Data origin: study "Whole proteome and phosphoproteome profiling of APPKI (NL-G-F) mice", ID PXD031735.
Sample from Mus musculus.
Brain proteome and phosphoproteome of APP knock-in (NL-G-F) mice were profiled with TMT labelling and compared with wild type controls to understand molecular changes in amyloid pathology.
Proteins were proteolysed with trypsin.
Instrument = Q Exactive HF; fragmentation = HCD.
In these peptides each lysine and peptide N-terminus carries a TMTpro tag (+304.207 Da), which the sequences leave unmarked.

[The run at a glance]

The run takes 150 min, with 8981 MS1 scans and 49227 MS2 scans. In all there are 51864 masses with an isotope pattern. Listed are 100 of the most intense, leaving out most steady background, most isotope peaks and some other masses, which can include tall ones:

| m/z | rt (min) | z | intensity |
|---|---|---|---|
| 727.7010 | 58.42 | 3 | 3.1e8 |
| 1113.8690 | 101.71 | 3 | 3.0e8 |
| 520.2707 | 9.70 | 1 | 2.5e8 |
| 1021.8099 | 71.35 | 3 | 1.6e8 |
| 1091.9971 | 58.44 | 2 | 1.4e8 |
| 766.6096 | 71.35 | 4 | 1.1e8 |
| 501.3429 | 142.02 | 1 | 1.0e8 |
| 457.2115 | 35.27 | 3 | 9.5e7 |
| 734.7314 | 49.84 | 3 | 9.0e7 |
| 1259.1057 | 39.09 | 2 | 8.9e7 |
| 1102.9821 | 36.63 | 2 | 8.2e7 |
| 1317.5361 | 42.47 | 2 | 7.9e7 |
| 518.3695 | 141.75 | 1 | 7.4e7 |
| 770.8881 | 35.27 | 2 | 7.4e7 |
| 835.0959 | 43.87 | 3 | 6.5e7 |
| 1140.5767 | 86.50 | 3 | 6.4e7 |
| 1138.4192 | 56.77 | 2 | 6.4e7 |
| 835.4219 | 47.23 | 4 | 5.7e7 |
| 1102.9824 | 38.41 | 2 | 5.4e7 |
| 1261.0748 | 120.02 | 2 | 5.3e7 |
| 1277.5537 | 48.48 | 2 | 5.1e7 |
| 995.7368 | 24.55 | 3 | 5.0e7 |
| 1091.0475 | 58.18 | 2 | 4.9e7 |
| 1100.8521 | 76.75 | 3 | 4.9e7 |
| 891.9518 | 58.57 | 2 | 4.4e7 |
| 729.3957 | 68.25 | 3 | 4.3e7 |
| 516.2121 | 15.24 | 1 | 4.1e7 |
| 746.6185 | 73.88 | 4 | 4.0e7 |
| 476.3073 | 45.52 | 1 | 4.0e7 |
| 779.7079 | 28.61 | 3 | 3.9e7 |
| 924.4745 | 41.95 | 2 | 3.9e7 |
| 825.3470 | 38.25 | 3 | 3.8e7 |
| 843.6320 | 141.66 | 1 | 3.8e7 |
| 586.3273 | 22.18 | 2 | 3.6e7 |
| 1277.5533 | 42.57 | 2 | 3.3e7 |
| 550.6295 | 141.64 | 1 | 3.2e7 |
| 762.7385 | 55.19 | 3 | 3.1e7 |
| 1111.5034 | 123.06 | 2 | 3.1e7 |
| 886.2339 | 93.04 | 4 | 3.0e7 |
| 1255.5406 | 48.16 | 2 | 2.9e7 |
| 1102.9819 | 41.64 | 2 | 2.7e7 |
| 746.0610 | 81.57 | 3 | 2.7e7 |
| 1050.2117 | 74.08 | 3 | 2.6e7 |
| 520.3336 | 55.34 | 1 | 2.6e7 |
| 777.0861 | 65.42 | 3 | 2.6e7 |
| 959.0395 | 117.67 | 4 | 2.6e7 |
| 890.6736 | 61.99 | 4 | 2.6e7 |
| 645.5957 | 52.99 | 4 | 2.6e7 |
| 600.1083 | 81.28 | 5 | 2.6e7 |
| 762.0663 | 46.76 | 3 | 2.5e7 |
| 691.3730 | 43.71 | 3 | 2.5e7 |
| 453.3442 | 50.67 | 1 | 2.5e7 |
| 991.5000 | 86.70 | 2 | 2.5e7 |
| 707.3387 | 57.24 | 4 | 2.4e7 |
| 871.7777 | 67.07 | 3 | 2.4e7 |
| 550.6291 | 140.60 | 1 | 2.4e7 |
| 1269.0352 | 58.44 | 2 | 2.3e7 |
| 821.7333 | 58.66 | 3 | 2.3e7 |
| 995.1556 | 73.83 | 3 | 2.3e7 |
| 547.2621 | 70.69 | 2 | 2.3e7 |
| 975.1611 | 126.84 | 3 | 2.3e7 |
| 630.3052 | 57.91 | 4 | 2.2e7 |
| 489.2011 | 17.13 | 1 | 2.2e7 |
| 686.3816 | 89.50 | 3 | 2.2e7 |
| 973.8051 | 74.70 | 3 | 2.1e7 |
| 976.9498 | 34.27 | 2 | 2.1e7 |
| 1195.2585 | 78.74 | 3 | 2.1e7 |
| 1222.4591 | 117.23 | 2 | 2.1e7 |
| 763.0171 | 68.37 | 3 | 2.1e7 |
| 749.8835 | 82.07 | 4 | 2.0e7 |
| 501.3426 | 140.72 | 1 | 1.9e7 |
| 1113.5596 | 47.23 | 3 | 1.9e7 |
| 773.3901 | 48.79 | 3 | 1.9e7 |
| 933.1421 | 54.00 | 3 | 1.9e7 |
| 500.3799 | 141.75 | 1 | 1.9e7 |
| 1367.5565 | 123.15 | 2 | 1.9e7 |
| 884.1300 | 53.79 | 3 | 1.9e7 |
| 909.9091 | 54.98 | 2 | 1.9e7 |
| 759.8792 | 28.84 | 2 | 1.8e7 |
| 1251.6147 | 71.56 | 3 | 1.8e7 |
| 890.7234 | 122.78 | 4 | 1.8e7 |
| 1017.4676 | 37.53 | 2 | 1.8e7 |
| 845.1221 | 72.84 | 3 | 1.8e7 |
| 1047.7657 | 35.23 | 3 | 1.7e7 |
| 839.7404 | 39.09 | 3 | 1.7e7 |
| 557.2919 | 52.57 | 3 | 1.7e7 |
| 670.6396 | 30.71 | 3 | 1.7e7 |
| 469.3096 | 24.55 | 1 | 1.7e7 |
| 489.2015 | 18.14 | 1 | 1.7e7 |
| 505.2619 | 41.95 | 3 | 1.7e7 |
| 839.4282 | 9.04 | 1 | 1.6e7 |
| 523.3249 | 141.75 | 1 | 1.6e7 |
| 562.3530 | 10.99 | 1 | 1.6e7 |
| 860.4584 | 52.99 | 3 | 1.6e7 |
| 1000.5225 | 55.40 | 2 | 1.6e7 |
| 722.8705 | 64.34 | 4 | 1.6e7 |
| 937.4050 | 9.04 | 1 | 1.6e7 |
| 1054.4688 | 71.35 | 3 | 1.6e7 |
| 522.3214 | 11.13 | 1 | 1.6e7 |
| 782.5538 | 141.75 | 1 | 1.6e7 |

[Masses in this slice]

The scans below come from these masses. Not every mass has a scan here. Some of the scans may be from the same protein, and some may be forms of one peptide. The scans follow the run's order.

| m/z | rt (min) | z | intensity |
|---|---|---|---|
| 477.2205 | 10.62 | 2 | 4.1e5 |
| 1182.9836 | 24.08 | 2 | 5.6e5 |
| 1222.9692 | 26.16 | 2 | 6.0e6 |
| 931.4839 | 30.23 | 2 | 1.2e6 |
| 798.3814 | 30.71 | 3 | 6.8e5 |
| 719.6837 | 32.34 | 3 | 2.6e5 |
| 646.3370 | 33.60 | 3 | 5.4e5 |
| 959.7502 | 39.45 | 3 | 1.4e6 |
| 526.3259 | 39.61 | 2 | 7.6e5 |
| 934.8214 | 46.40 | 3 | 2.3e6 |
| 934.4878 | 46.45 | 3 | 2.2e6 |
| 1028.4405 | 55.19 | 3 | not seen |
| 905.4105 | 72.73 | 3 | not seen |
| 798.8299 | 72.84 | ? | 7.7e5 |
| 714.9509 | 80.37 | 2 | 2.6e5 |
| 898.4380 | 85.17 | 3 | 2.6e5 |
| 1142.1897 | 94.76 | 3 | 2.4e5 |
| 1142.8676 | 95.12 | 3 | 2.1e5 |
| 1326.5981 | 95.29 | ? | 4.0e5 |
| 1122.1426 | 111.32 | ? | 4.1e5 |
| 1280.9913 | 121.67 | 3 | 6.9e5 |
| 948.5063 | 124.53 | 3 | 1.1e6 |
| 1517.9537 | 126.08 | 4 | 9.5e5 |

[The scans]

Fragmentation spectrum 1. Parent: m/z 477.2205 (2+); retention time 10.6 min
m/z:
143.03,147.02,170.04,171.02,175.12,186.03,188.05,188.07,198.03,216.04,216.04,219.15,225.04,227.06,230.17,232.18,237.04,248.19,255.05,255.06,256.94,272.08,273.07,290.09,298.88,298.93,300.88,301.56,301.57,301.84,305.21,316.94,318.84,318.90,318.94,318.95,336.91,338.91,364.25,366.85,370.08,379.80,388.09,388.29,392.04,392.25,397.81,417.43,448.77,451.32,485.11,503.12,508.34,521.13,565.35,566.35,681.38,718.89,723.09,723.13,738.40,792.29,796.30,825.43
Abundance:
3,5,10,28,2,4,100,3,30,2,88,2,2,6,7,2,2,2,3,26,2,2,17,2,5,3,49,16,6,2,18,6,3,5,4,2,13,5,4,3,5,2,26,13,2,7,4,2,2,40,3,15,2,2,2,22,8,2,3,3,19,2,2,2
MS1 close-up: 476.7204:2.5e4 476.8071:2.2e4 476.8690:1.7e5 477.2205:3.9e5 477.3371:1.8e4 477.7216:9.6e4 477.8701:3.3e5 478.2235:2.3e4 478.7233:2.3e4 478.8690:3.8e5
Rank 1: no peptide assigned

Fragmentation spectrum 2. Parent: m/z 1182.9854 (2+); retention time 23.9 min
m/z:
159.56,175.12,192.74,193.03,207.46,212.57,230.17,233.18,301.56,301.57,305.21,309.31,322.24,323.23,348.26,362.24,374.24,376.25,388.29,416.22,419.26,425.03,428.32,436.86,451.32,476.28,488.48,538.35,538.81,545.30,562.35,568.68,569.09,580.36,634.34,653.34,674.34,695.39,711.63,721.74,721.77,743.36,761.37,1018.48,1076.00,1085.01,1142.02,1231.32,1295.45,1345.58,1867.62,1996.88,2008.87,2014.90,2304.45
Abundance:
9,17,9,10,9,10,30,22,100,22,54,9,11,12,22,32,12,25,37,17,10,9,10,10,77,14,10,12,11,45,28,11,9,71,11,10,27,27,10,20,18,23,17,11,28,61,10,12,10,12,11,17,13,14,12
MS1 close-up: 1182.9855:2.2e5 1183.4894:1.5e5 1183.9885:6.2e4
Rank 1: GGGS[Phospho]ESEQS[Phospho]EEEDEK - fairly high, 85%; else GGGSES[Phospho]EQS[Phospho]EEEDEK - very low, 10%
The doubt is over which residue is modified.
Ion assignments under the best match:
305.21	tag ion
362.24	b1
419.26	b2
451.32	y1
476.28	b3
545.30	b4-H3PO4
562.35	y2-H2O
580.36	y2
674.34	b5-H3PO4
695.39	y3
761.37	b6-H3PO4
1018.48	b8-H3PO4

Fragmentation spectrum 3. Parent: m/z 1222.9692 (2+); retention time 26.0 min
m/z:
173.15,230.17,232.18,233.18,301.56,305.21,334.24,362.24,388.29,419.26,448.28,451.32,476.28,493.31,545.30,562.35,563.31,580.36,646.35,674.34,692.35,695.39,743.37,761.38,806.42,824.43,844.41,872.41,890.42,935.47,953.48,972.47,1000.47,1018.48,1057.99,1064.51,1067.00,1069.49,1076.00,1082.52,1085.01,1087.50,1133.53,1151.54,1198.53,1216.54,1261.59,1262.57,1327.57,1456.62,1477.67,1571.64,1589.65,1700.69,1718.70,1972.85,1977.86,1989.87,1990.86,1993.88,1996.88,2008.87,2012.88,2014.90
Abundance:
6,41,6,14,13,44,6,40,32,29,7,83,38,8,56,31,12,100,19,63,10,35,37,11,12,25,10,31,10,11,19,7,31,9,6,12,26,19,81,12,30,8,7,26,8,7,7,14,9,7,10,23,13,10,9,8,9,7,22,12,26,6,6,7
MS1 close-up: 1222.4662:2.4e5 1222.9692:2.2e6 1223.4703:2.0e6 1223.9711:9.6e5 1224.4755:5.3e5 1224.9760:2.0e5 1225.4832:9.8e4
Rank 1: unknown

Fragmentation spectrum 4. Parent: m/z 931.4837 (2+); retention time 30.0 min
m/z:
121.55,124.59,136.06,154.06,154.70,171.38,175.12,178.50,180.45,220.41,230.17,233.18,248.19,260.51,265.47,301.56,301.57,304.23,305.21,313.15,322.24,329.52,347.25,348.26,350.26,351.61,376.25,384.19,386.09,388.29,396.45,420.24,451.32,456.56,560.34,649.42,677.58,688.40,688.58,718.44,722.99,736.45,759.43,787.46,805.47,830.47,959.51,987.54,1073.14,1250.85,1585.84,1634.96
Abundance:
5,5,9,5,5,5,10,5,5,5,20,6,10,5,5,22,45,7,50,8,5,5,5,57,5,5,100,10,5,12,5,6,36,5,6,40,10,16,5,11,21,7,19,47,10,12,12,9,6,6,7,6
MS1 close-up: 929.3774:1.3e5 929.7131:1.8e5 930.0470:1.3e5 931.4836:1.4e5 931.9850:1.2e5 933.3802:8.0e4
Rank 1: APSQAAES[Phospho]SPTK - medium, 70%; else APSQAAESS[Phospho]PTK - very low, 25%
The doubt is over which residue is modified.
Ion assignments under the best match:
305.21	tag ion
313.15	int PSQ
348.26	a1
376.25	b1
384.19	int PSQA
451.32	y1
560.34	b3
649.42	y3
688.40	b4
718.44	y4-H2O
736.45	y4
759.43	b5
805.47	y5-H3PO4
830.47	b6
959.51	b7

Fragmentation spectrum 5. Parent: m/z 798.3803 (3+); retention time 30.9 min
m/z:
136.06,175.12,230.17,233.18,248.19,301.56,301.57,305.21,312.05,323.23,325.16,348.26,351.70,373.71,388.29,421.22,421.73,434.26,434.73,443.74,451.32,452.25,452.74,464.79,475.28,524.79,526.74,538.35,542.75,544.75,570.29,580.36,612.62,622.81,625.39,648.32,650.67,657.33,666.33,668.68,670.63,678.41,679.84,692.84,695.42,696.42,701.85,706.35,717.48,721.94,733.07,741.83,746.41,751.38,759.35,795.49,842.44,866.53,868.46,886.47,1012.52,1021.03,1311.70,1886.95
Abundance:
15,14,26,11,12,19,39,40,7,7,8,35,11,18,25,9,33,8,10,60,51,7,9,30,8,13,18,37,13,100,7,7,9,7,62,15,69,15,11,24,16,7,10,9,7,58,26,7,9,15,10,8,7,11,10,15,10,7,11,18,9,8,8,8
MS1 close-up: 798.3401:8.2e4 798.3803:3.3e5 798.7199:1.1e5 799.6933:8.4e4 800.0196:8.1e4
Rank 1: TS[Phospho]RDAS[Phospho]PSSSSAVASSK - very low, 25%; else T[Phospho]SRDAS[Phospho]PSSSSAVASSK - very low, 10%; else TS[Phospho]RDASPS[Phospho]SSSAVASSK - very low, 10%; else TS[Phospho]RDASPSS[Phospho]SSAVASSK - very low, 10%
The doubt is over which residue is modified.
Ion assignments under the best match:
305.21	tag ion
373.71	b4-H3PO4^2
451.32	y1
475.28	b2-H3PO4
538.35	y2
625.39	y3
678.41	y4-H2O
696.42	y4
746.41	b4-H3PO4
795.49	y5
866.53	y6
1311.70	y11

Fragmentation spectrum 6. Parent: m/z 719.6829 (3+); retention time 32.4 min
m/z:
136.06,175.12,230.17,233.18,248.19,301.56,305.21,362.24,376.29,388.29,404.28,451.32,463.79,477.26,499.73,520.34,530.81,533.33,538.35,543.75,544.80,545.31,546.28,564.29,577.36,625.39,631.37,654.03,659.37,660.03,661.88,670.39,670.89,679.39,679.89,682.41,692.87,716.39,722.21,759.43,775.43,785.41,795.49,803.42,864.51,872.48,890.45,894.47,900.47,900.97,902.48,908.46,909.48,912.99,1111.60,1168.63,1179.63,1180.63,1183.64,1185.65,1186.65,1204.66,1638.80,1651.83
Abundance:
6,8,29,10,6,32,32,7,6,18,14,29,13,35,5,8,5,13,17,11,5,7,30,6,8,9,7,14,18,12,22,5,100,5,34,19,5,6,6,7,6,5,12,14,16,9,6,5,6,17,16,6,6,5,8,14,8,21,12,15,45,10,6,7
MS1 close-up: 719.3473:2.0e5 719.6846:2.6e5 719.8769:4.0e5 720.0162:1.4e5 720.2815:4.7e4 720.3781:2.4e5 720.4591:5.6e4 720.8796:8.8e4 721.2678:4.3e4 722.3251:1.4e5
Rank 1: VESRPTNPS[Phospho]EGS[Phospho]K isolated at M+1 - fairly high, 85%
Ion assignments:
305.21	tag ion
376.29	a1
404.28	b1
451.32	y1
520.34	y2-H3PO4
533.33	b2
544.80	b7^2
545.31	b7^2 13C
577.36	y3-H3PO4
759.43	b4-NH3
1168.63	b8-NH3
1185.65	b8
1186.65	b8 13C

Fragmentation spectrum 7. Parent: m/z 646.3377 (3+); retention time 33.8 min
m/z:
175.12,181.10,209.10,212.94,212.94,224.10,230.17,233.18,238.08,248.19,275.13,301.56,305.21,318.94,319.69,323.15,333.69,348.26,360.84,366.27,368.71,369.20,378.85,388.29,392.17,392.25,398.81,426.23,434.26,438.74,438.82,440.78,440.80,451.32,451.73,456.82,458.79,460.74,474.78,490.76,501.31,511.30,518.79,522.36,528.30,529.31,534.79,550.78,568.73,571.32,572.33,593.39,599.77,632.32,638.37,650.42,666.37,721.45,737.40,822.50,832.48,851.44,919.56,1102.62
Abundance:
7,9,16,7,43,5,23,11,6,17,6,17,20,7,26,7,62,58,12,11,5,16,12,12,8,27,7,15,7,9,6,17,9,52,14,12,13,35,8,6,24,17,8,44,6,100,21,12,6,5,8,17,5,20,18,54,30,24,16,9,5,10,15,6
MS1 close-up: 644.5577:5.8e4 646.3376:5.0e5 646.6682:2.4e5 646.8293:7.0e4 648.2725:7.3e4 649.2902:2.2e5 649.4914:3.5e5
Rank 1: SHHANS[Phospho]PTAGAAK - high, 99%
Ion assignments:
209.10	int HA
275.13	int HH
305.21	tag ion
323.15	int HAN
333.69	b3^2
369.20	b4^2
392.25	b1
426.23	b5^2
451.32	y1
460.74	b6-H3PO4^2
501.31	a2
511.30	b2-H2O
522.36	y2
529.31	b2
593.39	y3
599.77	b8-H2O^2
638.37	a3
650.42	y4
666.37	b3
721.45	y5
737.40	b4
822.50	y6
851.44	b5
919.56	y7
1102.62	y9-H3PO4

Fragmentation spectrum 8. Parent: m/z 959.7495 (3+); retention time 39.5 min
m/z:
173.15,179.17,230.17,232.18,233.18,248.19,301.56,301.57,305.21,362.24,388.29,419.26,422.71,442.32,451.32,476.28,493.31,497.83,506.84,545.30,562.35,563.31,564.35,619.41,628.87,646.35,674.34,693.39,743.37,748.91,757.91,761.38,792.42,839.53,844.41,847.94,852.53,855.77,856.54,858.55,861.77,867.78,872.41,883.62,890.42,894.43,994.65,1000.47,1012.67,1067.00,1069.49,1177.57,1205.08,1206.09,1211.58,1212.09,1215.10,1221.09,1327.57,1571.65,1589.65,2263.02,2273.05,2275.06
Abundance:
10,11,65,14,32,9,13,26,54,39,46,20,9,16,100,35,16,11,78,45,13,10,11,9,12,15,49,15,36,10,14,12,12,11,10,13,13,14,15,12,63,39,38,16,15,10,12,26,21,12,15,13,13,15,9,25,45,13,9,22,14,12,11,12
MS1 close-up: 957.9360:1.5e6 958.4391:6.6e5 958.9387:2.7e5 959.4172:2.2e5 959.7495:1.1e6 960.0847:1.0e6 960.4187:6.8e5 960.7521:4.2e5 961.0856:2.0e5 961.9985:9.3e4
Rank 1: not identified

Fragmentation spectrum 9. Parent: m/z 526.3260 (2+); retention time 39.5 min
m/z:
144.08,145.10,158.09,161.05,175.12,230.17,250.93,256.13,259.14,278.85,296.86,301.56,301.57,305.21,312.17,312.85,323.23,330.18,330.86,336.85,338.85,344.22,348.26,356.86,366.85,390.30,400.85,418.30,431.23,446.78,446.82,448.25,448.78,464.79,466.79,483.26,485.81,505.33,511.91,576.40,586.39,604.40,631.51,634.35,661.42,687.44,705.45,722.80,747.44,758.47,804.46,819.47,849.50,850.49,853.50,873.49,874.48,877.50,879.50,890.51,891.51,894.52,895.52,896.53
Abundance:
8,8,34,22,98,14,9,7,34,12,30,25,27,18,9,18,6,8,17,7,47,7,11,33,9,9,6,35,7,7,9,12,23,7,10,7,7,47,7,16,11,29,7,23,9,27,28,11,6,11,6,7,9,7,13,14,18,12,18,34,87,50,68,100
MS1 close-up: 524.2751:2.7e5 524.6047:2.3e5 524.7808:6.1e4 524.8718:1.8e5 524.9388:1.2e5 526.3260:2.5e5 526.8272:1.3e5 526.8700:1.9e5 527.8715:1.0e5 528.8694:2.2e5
Rank 1: LSVTATR - low, 55%
Ion assignments:
158.09	y1-NH3
175.12	y1
259.14	y2-NH3
305.21	tag ion
330.18	y3-NH3
390.30	a1
418.30	b1
431.23	y4-NH3
448.25	y4
505.33	b2
576.40	a3
586.39	b3-H2O
604.40	b3
634.35	y6
687.44	b4-H2O
705.45	b4
758.47	b5-H2O

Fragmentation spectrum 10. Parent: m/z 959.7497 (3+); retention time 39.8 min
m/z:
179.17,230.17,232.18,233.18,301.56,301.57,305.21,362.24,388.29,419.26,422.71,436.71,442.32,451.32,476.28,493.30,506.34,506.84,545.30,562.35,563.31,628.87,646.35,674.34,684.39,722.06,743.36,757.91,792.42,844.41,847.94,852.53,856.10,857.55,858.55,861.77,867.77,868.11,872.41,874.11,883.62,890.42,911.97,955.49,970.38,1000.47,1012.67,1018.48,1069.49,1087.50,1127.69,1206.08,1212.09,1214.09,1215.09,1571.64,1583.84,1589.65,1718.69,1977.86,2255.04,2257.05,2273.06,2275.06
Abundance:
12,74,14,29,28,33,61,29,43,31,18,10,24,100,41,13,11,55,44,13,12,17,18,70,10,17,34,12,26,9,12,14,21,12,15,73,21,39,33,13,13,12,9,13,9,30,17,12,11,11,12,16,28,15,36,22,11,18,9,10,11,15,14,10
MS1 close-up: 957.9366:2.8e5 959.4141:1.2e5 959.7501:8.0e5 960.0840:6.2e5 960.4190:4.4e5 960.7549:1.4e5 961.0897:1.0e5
Rank 1: GGGS[Phospho]ES[Phospho]EQS[Phospho]EEEDEKK - low, 45%
Ion assignments:
305.21	tag ion
362.24	b1
419.26	b2
442.32	y2^2
451.32	y1
476.28	b3
506.84	y3^2
545.30	b4-H3PO4
628.87	y5^2
674.34	b5-H3PO4
684.39	y6-H2O^2
757.91	y7^2
792.42	y8-H3PO4^2
883.62	y2
970.38	b7-H3PO4
1012.67	y3
1127.69	y4
1583.84	y8-H3PO4

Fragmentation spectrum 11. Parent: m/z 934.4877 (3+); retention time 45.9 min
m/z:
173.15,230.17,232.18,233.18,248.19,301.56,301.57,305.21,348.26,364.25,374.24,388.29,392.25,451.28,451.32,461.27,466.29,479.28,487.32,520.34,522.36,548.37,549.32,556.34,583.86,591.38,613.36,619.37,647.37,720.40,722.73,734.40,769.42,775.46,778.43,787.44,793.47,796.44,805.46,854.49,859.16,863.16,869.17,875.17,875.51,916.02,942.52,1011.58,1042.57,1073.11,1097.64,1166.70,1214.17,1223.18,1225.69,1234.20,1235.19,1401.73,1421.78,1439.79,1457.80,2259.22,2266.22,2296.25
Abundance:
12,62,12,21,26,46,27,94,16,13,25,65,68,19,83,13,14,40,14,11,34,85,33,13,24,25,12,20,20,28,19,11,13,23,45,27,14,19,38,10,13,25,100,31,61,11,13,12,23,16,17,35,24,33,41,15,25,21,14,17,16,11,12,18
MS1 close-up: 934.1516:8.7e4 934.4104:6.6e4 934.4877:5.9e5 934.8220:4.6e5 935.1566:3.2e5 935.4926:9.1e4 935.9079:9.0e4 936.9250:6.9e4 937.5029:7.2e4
Rank 1: SSPASKPGSTPS[Phospho]RPSS[Phospho]AK - low, 40%; else SSPASKPGS[Phospho]TPSRPSS[Phospho]AK - very low, 25%; else SSPASKPGST[Phospho]PSRPSS[Phospho]AK - very low, 20%
The doubt is over which residue is modified.
Ion assignments under the best match:
305.21	tag ion
364.25	a1
392.25	b1
451.28	a2
451.32	y1
461.27	b2-H2O
466.29	y6-H3PO4^2
479.28	b2
522.36	y2
583.86	b6^2
591.38	y3-H3PO4
619.37	a4
647.37	b4
734.40	b5
775.46	y5-H3PO4
916.02	b13-H3PO4^2
1166.70	b6

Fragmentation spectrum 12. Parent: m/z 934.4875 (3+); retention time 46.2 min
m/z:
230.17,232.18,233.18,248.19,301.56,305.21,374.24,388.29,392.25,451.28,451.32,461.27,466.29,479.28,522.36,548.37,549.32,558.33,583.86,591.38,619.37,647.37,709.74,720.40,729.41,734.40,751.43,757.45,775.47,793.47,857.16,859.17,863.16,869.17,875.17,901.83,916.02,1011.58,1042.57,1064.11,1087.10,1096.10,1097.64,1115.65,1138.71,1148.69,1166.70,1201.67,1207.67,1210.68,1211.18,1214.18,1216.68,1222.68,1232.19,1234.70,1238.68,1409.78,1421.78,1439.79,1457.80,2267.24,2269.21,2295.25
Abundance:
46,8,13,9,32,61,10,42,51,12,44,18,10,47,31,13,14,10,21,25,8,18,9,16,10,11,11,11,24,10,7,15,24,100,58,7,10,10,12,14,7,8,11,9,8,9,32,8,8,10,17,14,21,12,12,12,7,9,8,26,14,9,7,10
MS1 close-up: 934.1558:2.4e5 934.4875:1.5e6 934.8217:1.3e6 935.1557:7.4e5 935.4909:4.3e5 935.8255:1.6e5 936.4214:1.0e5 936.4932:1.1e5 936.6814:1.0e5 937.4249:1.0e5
Rank 1: SSPASKPGS[Phospho]TPSRPSS[Phospho]AK - low, 60%; else SSPASKPGST[Phospho]PSRPSS[Phospho]AK - very low, 30%; else SSPASKPGS[Phospho]TPSRPS[Phospho]SAK - very low, 5%
The doubt is over which residue is modified.
Ion assignments under the best match:
305.21	tag ion
392.25	b1
451.28	a2
451.32	y1
461.27	b2-H2O
466.29	y6-H3PO4^2
479.28	b2
522.36	y2
583.86	b6^2
591.38	y3-H3PO4
619.37	a4
647.37	b4
734.40	b5
775.47	y5-H3PO4
901.83	p-H3PO4^3
916.02	b13-H3PO4^2
1115.65	y8-H3PO4
1138.71	a6
1148.69	b6-H2O
1166.70	b6

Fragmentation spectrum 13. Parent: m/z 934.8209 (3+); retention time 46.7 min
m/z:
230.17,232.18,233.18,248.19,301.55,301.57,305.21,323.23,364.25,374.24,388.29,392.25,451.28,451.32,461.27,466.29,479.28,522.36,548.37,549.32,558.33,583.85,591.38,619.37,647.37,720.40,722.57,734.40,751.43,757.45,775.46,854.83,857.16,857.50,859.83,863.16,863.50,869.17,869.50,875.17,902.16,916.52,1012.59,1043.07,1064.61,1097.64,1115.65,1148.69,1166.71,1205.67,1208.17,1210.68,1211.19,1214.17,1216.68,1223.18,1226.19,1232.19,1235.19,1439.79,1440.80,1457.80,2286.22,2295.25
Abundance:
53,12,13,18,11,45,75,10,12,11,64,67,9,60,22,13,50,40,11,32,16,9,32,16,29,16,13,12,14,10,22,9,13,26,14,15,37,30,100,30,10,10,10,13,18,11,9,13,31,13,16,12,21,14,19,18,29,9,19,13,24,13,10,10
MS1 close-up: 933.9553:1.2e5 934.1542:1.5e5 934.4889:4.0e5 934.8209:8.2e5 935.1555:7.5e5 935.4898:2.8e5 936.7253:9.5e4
Rank 1: SSPASKPGS[Phospho]TPSRPSS[Phospho]AK isolated at M+1 - low, 55%; else SSPASKPGST[Phospho]PSRPSS[Phospho]AK isolated at M+1 - very low, 35%
The doubt is over which residue is modified.
Ion assignments under the best match:
305.21	tag ion
364.25	a1
392.25	b1
451.28	a2
451.32	y1
461.27	b2-H2O
466.29	y6-H3PO4^2
479.28	b2
522.36	y2
583.85	b6^2
591.38	y3-H3PO4
619.37	a4
647.37	b4
734.40	b5
775.46	y5-H3PO4
1115.65	y8-H3PO4
1148.69	b6-H2O
1166.71	b6

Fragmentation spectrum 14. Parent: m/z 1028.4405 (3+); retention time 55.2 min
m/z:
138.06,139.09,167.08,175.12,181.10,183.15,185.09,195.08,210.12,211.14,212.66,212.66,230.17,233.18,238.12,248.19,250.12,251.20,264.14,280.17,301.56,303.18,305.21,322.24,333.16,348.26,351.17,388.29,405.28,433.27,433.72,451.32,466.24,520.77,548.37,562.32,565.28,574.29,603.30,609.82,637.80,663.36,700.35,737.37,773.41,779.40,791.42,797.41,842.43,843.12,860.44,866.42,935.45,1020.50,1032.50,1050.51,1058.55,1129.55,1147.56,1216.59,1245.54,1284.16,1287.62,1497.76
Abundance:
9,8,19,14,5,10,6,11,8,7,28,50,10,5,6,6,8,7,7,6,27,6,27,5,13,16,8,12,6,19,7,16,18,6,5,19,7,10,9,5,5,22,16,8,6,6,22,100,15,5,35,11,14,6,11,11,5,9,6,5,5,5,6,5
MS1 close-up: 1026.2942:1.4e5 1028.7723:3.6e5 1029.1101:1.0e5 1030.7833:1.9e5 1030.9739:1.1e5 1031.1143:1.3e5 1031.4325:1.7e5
Rank 1: QETQS[Phospho]PTM[Oxidation]SPLAS[Phospho]PPSS[Phospho]PPHYQR - low, 60%; else QETQS[Phospho]PTM[Oxidation]S[Phospho]PLASPPSS[Phospho]PPHYQR - very low, 25%; else QETQSPTM[Oxidation]S[Phospho]PLAS[Phospho]PPSS[Phospho]PPHYQR - very low, 10%
The doubt is over which residue is modified.
Ion assignments under the best match:
167.08	int SP-H2O
175.12	y1
183.15	int PL-CO
185.09	int SP
211.14	int PL
303.18	y2
305.21	tag ion
405.28	a1
433.27	b1
433.72	y7-H3PO4^2
466.24	y3
562.32	b2
574.29	y10-H3PO4^2
603.30	y4
663.36	b3
700.35	y5
773.41	b4-H2O
791.42	b4
797.41	y6
860.44	b5-H3PO4
866.42	y7-H3PO4
1050.51	y9-H3PO4
1058.55	b7-H3PO4
1147.56	y10-H3PO4
1245.54	y10

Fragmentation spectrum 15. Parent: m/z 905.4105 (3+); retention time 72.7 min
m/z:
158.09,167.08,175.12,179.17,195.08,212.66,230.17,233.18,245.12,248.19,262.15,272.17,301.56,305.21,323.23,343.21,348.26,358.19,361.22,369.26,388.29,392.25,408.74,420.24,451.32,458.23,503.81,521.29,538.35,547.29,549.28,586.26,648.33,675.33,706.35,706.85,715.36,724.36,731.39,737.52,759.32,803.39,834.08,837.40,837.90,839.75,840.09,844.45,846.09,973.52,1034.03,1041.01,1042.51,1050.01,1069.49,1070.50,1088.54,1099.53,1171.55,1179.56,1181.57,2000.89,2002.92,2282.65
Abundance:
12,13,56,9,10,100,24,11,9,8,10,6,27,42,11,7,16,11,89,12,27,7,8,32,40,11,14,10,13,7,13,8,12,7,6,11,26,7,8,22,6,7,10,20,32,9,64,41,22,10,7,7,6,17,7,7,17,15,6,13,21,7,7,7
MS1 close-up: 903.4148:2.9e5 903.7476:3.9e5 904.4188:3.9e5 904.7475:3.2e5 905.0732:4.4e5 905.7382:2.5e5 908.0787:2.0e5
Rank 1: DELS[Phospho]LEDSSRGES[Phospho]PVTADVSR isolated at M+1 - fairly high, 85%
Ion assignments:
158.09	y1-NH3
175.12	y1
245.12	y2-NH3
262.15	y2
305.21	tag ion
343.21	y3-H2O
361.22	y3
392.25	a1
420.24	b1
521.29	a2
547.29	y5
549.28	b2
648.33	y6
715.36	y14-H3PO4^2
731.39	b4-H3PO4
844.45	y8
973.52	b6-H3PO4
1042.51	y10-H3PO4
1070.50	b17-H3PO4^2
1088.54	b7-H3PO4
1099.53	y11-H3PO4

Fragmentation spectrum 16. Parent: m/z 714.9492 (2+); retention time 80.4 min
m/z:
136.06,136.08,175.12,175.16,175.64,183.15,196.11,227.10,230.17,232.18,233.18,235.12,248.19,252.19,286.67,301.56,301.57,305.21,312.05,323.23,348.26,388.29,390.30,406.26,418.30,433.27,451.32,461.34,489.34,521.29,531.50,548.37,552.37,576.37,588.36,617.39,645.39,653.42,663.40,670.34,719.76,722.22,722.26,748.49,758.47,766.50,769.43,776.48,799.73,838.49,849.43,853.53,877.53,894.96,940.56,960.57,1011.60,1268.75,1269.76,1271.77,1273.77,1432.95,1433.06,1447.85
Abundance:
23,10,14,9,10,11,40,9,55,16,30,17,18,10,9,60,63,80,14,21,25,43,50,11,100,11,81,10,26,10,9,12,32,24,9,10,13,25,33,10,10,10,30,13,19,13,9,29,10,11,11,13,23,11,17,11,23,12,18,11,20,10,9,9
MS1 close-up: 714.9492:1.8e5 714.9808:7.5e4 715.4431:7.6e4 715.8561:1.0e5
Rank 1: LASSLTTK - high, 99%
Ion assignments:
305.21	tag ion
390.30	a1
418.30	b1
451.32	y1
461.34	a2
489.34	b2
548.37	a3
552.37	y2
576.37	b3
645.39	b4-H2O
653.42	y3
663.40	b4
748.49	y4-H2O
758.47	b5-H2O
766.50	y4
776.48	b5
853.53	y5
877.53	b6
940.56	y6
960.57	b7-H2O
1011.60	y7

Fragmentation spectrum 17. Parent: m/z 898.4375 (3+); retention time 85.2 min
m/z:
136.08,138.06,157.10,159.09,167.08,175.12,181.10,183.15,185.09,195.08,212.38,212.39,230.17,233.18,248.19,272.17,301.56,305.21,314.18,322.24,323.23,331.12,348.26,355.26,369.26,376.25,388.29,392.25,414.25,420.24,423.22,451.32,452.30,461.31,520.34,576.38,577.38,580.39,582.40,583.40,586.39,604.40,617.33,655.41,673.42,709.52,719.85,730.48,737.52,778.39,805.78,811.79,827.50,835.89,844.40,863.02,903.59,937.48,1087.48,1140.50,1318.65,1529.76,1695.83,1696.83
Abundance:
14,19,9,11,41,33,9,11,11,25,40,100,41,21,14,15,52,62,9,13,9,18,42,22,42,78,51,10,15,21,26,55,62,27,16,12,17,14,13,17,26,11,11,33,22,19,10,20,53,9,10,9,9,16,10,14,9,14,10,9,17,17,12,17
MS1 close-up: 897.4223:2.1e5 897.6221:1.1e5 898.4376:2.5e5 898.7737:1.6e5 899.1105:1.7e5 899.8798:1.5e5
Rank 1: no confident match

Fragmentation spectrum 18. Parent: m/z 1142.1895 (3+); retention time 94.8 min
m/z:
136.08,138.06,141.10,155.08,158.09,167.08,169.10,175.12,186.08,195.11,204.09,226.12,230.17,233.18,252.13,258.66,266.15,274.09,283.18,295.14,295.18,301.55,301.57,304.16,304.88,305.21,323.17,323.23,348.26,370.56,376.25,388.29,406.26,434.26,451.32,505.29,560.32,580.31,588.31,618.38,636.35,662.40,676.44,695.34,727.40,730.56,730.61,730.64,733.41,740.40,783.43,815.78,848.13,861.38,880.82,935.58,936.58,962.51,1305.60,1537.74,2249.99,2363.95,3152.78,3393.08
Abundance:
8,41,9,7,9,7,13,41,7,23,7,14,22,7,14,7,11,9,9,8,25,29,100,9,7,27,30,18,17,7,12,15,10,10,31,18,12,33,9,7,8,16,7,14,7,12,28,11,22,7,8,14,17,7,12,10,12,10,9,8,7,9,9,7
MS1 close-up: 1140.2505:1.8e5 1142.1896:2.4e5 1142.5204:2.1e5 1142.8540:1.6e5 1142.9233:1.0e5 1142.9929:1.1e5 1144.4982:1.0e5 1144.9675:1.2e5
Rank 1: AEIDSHSFGEKNST[Phospho]LS[Phospho]EEDYIER - very low, 15%; else AEIDSHSFGEKNS[Phospho]TLS[Phospho]EEDYIER - very low, 15%; else AEIDS[Phospho]HS[Phospho]FGEKNSTLSEEDYIER - very low, 10%; else AEIDSHSFGEKNS[Phospho]T[Phospho]LSEEDYIER - very low, 10%
The doubt is over which residue is modified.
Ion assignments under the best match:
136.08	imm. Y
158.09	y1-NH3
175.12	y1
304.16	y2
305.21	tag ion
348.26	a1
376.25	b1
505.29	b2
580.31	y4
618.38	b3
695.34	y5
733.41	b4
962.51	b12^2

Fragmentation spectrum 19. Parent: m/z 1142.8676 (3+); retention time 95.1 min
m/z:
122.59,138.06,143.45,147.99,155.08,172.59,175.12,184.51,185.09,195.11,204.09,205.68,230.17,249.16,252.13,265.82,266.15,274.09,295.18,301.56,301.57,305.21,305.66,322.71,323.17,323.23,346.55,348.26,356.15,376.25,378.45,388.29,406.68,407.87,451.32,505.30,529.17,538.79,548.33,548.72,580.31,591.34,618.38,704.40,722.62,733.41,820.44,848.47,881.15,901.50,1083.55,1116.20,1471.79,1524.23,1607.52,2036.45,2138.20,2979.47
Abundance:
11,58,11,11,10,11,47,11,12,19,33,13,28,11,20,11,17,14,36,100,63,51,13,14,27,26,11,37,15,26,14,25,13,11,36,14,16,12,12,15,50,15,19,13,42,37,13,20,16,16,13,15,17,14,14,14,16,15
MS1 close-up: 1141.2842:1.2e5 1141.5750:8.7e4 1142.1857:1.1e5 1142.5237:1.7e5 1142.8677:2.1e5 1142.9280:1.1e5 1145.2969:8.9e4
Rank 1: AEIDSHS[Phospho]FGEKNSTLS[Phospho]EEDYIER isolated at M+2 - very low, 25%; else AEIDSHS[Phospho]FGEKNS[Phospho]TLSEEDYIER isolated at M+2 - very low, 25%; else AEIDSHS[Phospho]FGEKNST[Phospho]LSEEDYIER isolated at M+2 - very low, 15%
The doubt is over which residue is modified.
Ion assignments under the best match:
175.12	y1
305.21	tag ion
348.26	a1
376.25	b1
505.30	b2
580.31	y4
618.38	b3
733.41	b4
820.44	b5

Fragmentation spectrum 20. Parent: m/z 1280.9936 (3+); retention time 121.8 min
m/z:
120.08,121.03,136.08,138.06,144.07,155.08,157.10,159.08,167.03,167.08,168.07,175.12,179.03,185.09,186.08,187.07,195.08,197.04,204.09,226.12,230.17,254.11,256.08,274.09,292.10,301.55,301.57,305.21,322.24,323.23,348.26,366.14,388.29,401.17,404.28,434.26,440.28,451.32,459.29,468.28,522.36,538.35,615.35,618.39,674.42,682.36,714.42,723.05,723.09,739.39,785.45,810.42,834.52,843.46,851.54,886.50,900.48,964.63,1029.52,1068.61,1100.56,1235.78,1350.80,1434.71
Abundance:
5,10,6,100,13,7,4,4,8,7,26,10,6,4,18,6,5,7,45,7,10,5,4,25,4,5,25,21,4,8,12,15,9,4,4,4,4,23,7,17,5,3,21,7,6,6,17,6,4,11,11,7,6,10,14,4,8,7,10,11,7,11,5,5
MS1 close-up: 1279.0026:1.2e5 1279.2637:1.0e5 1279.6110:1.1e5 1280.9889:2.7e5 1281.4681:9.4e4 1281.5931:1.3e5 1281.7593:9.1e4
Rank 1: PGPTQTLS[Phospho]PNGENNNDIIQDN[Deamidated]GTIIPFRK isolated at M+1 - fairly high, 85%
Ion assignments:
120.08	imm. F
305.21	tag ion
451.32	y1
459.29	b2
618.39	y8^2
785.45	b5
834.52	y4-NH3
851.54	y4
886.50	b6
964.63	y5
1068.61	b8-H3PO4
1235.78	y8
1350.80	y9
1434.71	b11

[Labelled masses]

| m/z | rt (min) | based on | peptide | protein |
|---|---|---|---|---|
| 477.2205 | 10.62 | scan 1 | not assigned | - |
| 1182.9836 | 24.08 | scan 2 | GGGS[Phospho]ESEQS[Phospho]EEEDEK (site uncertain) | Ap3b2 |
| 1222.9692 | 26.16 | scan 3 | not assigned | - |
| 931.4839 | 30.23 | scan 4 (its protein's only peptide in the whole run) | APSQAAES[Phospho]SPTK (site uncertain) | Reps2 (rests on one peptide) |
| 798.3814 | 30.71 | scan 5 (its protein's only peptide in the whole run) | TS[Phospho]RDAS[Phospho]PSSSSAVASSK (only a guess) | Pphln1, if the peptide is right (rests on one peptide) |
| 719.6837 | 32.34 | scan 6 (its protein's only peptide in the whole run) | VESRPTNPS[Phospho]EGS[Phospho]K isolated at M+1 | Trappc9 (rests on one peptide) |
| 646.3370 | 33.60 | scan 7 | SHHANS[Phospho]PTAGAAK | Mapre2 |
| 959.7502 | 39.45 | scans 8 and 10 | GGGS[Phospho]ES[Phospho]EQS[Phospho]EEEDEKK (only a guess) | Ap3b2, if the peptide is right |
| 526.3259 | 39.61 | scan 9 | LSVTATR (uncertain) | Uqcrc2 (or a close relative), if the peptide is right |
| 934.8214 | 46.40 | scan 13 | SSPASKPGS[Phospho]TPSRPSS[Phospho]AK isolated at M+1 (site uncertain) | Mapre2 |
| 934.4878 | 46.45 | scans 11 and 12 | SSPASKPGS[Phospho]TPSRPSS[Phospho]AK (site uncertain) | Mapre2 |
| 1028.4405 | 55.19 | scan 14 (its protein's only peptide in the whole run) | QETQS[Phospho]PTM[Oxidation]SPLAS[Phospho]PPSS[Phospho]PPHYQR (site uncertain) | Reps2 (rests on one peptide) |
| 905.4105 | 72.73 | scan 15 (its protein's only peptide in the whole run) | DELS[Phospho]LEDSSRGES[Phospho]PVTADVSR isolated at M+1 | Stim2 (rests on one peptide) |
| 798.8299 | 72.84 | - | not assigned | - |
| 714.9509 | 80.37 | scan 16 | LASSLTTK | Uqcrc2 |
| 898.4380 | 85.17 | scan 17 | not assigned | - |
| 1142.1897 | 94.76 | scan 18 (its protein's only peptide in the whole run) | AEIDSHSFGEKNST[Phospho]LS[Phospho]EEDYIER (only a guess) | Bnip3, if the peptide is right (rests on one peptide) |
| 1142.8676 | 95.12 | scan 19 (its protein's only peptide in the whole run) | AEIDSHS[Phospho]FGEKNSTLS[Phospho]EEDYIER isolated at M+2 (only a guess) | Bnip3, if the peptide is right (rests on one peptide) |
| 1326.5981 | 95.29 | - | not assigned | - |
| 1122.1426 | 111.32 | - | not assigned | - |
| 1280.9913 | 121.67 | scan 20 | PGPTQTLS[Phospho]PNGENNNDIIQDN[Deamidated]GTIIPFRK isolated at M+1 | Mapre2 |
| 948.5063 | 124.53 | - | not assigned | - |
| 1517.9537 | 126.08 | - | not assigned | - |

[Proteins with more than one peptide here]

- Scans 4 and 14: 2 peptides of RalBP1-associated Eps domain-containing protein 2 (Reps2, Q80XA6). These scans cover residues 169-191 and 529-540 of its 647 residues.
- Scans 7, 11, 12, 13 and 20: 3 peptides of Microtubule-associated protein RP/EB family member 2 (Mapre2, Q8R001). These scans cover residues 2-30 and 194-224 of its 326 residues.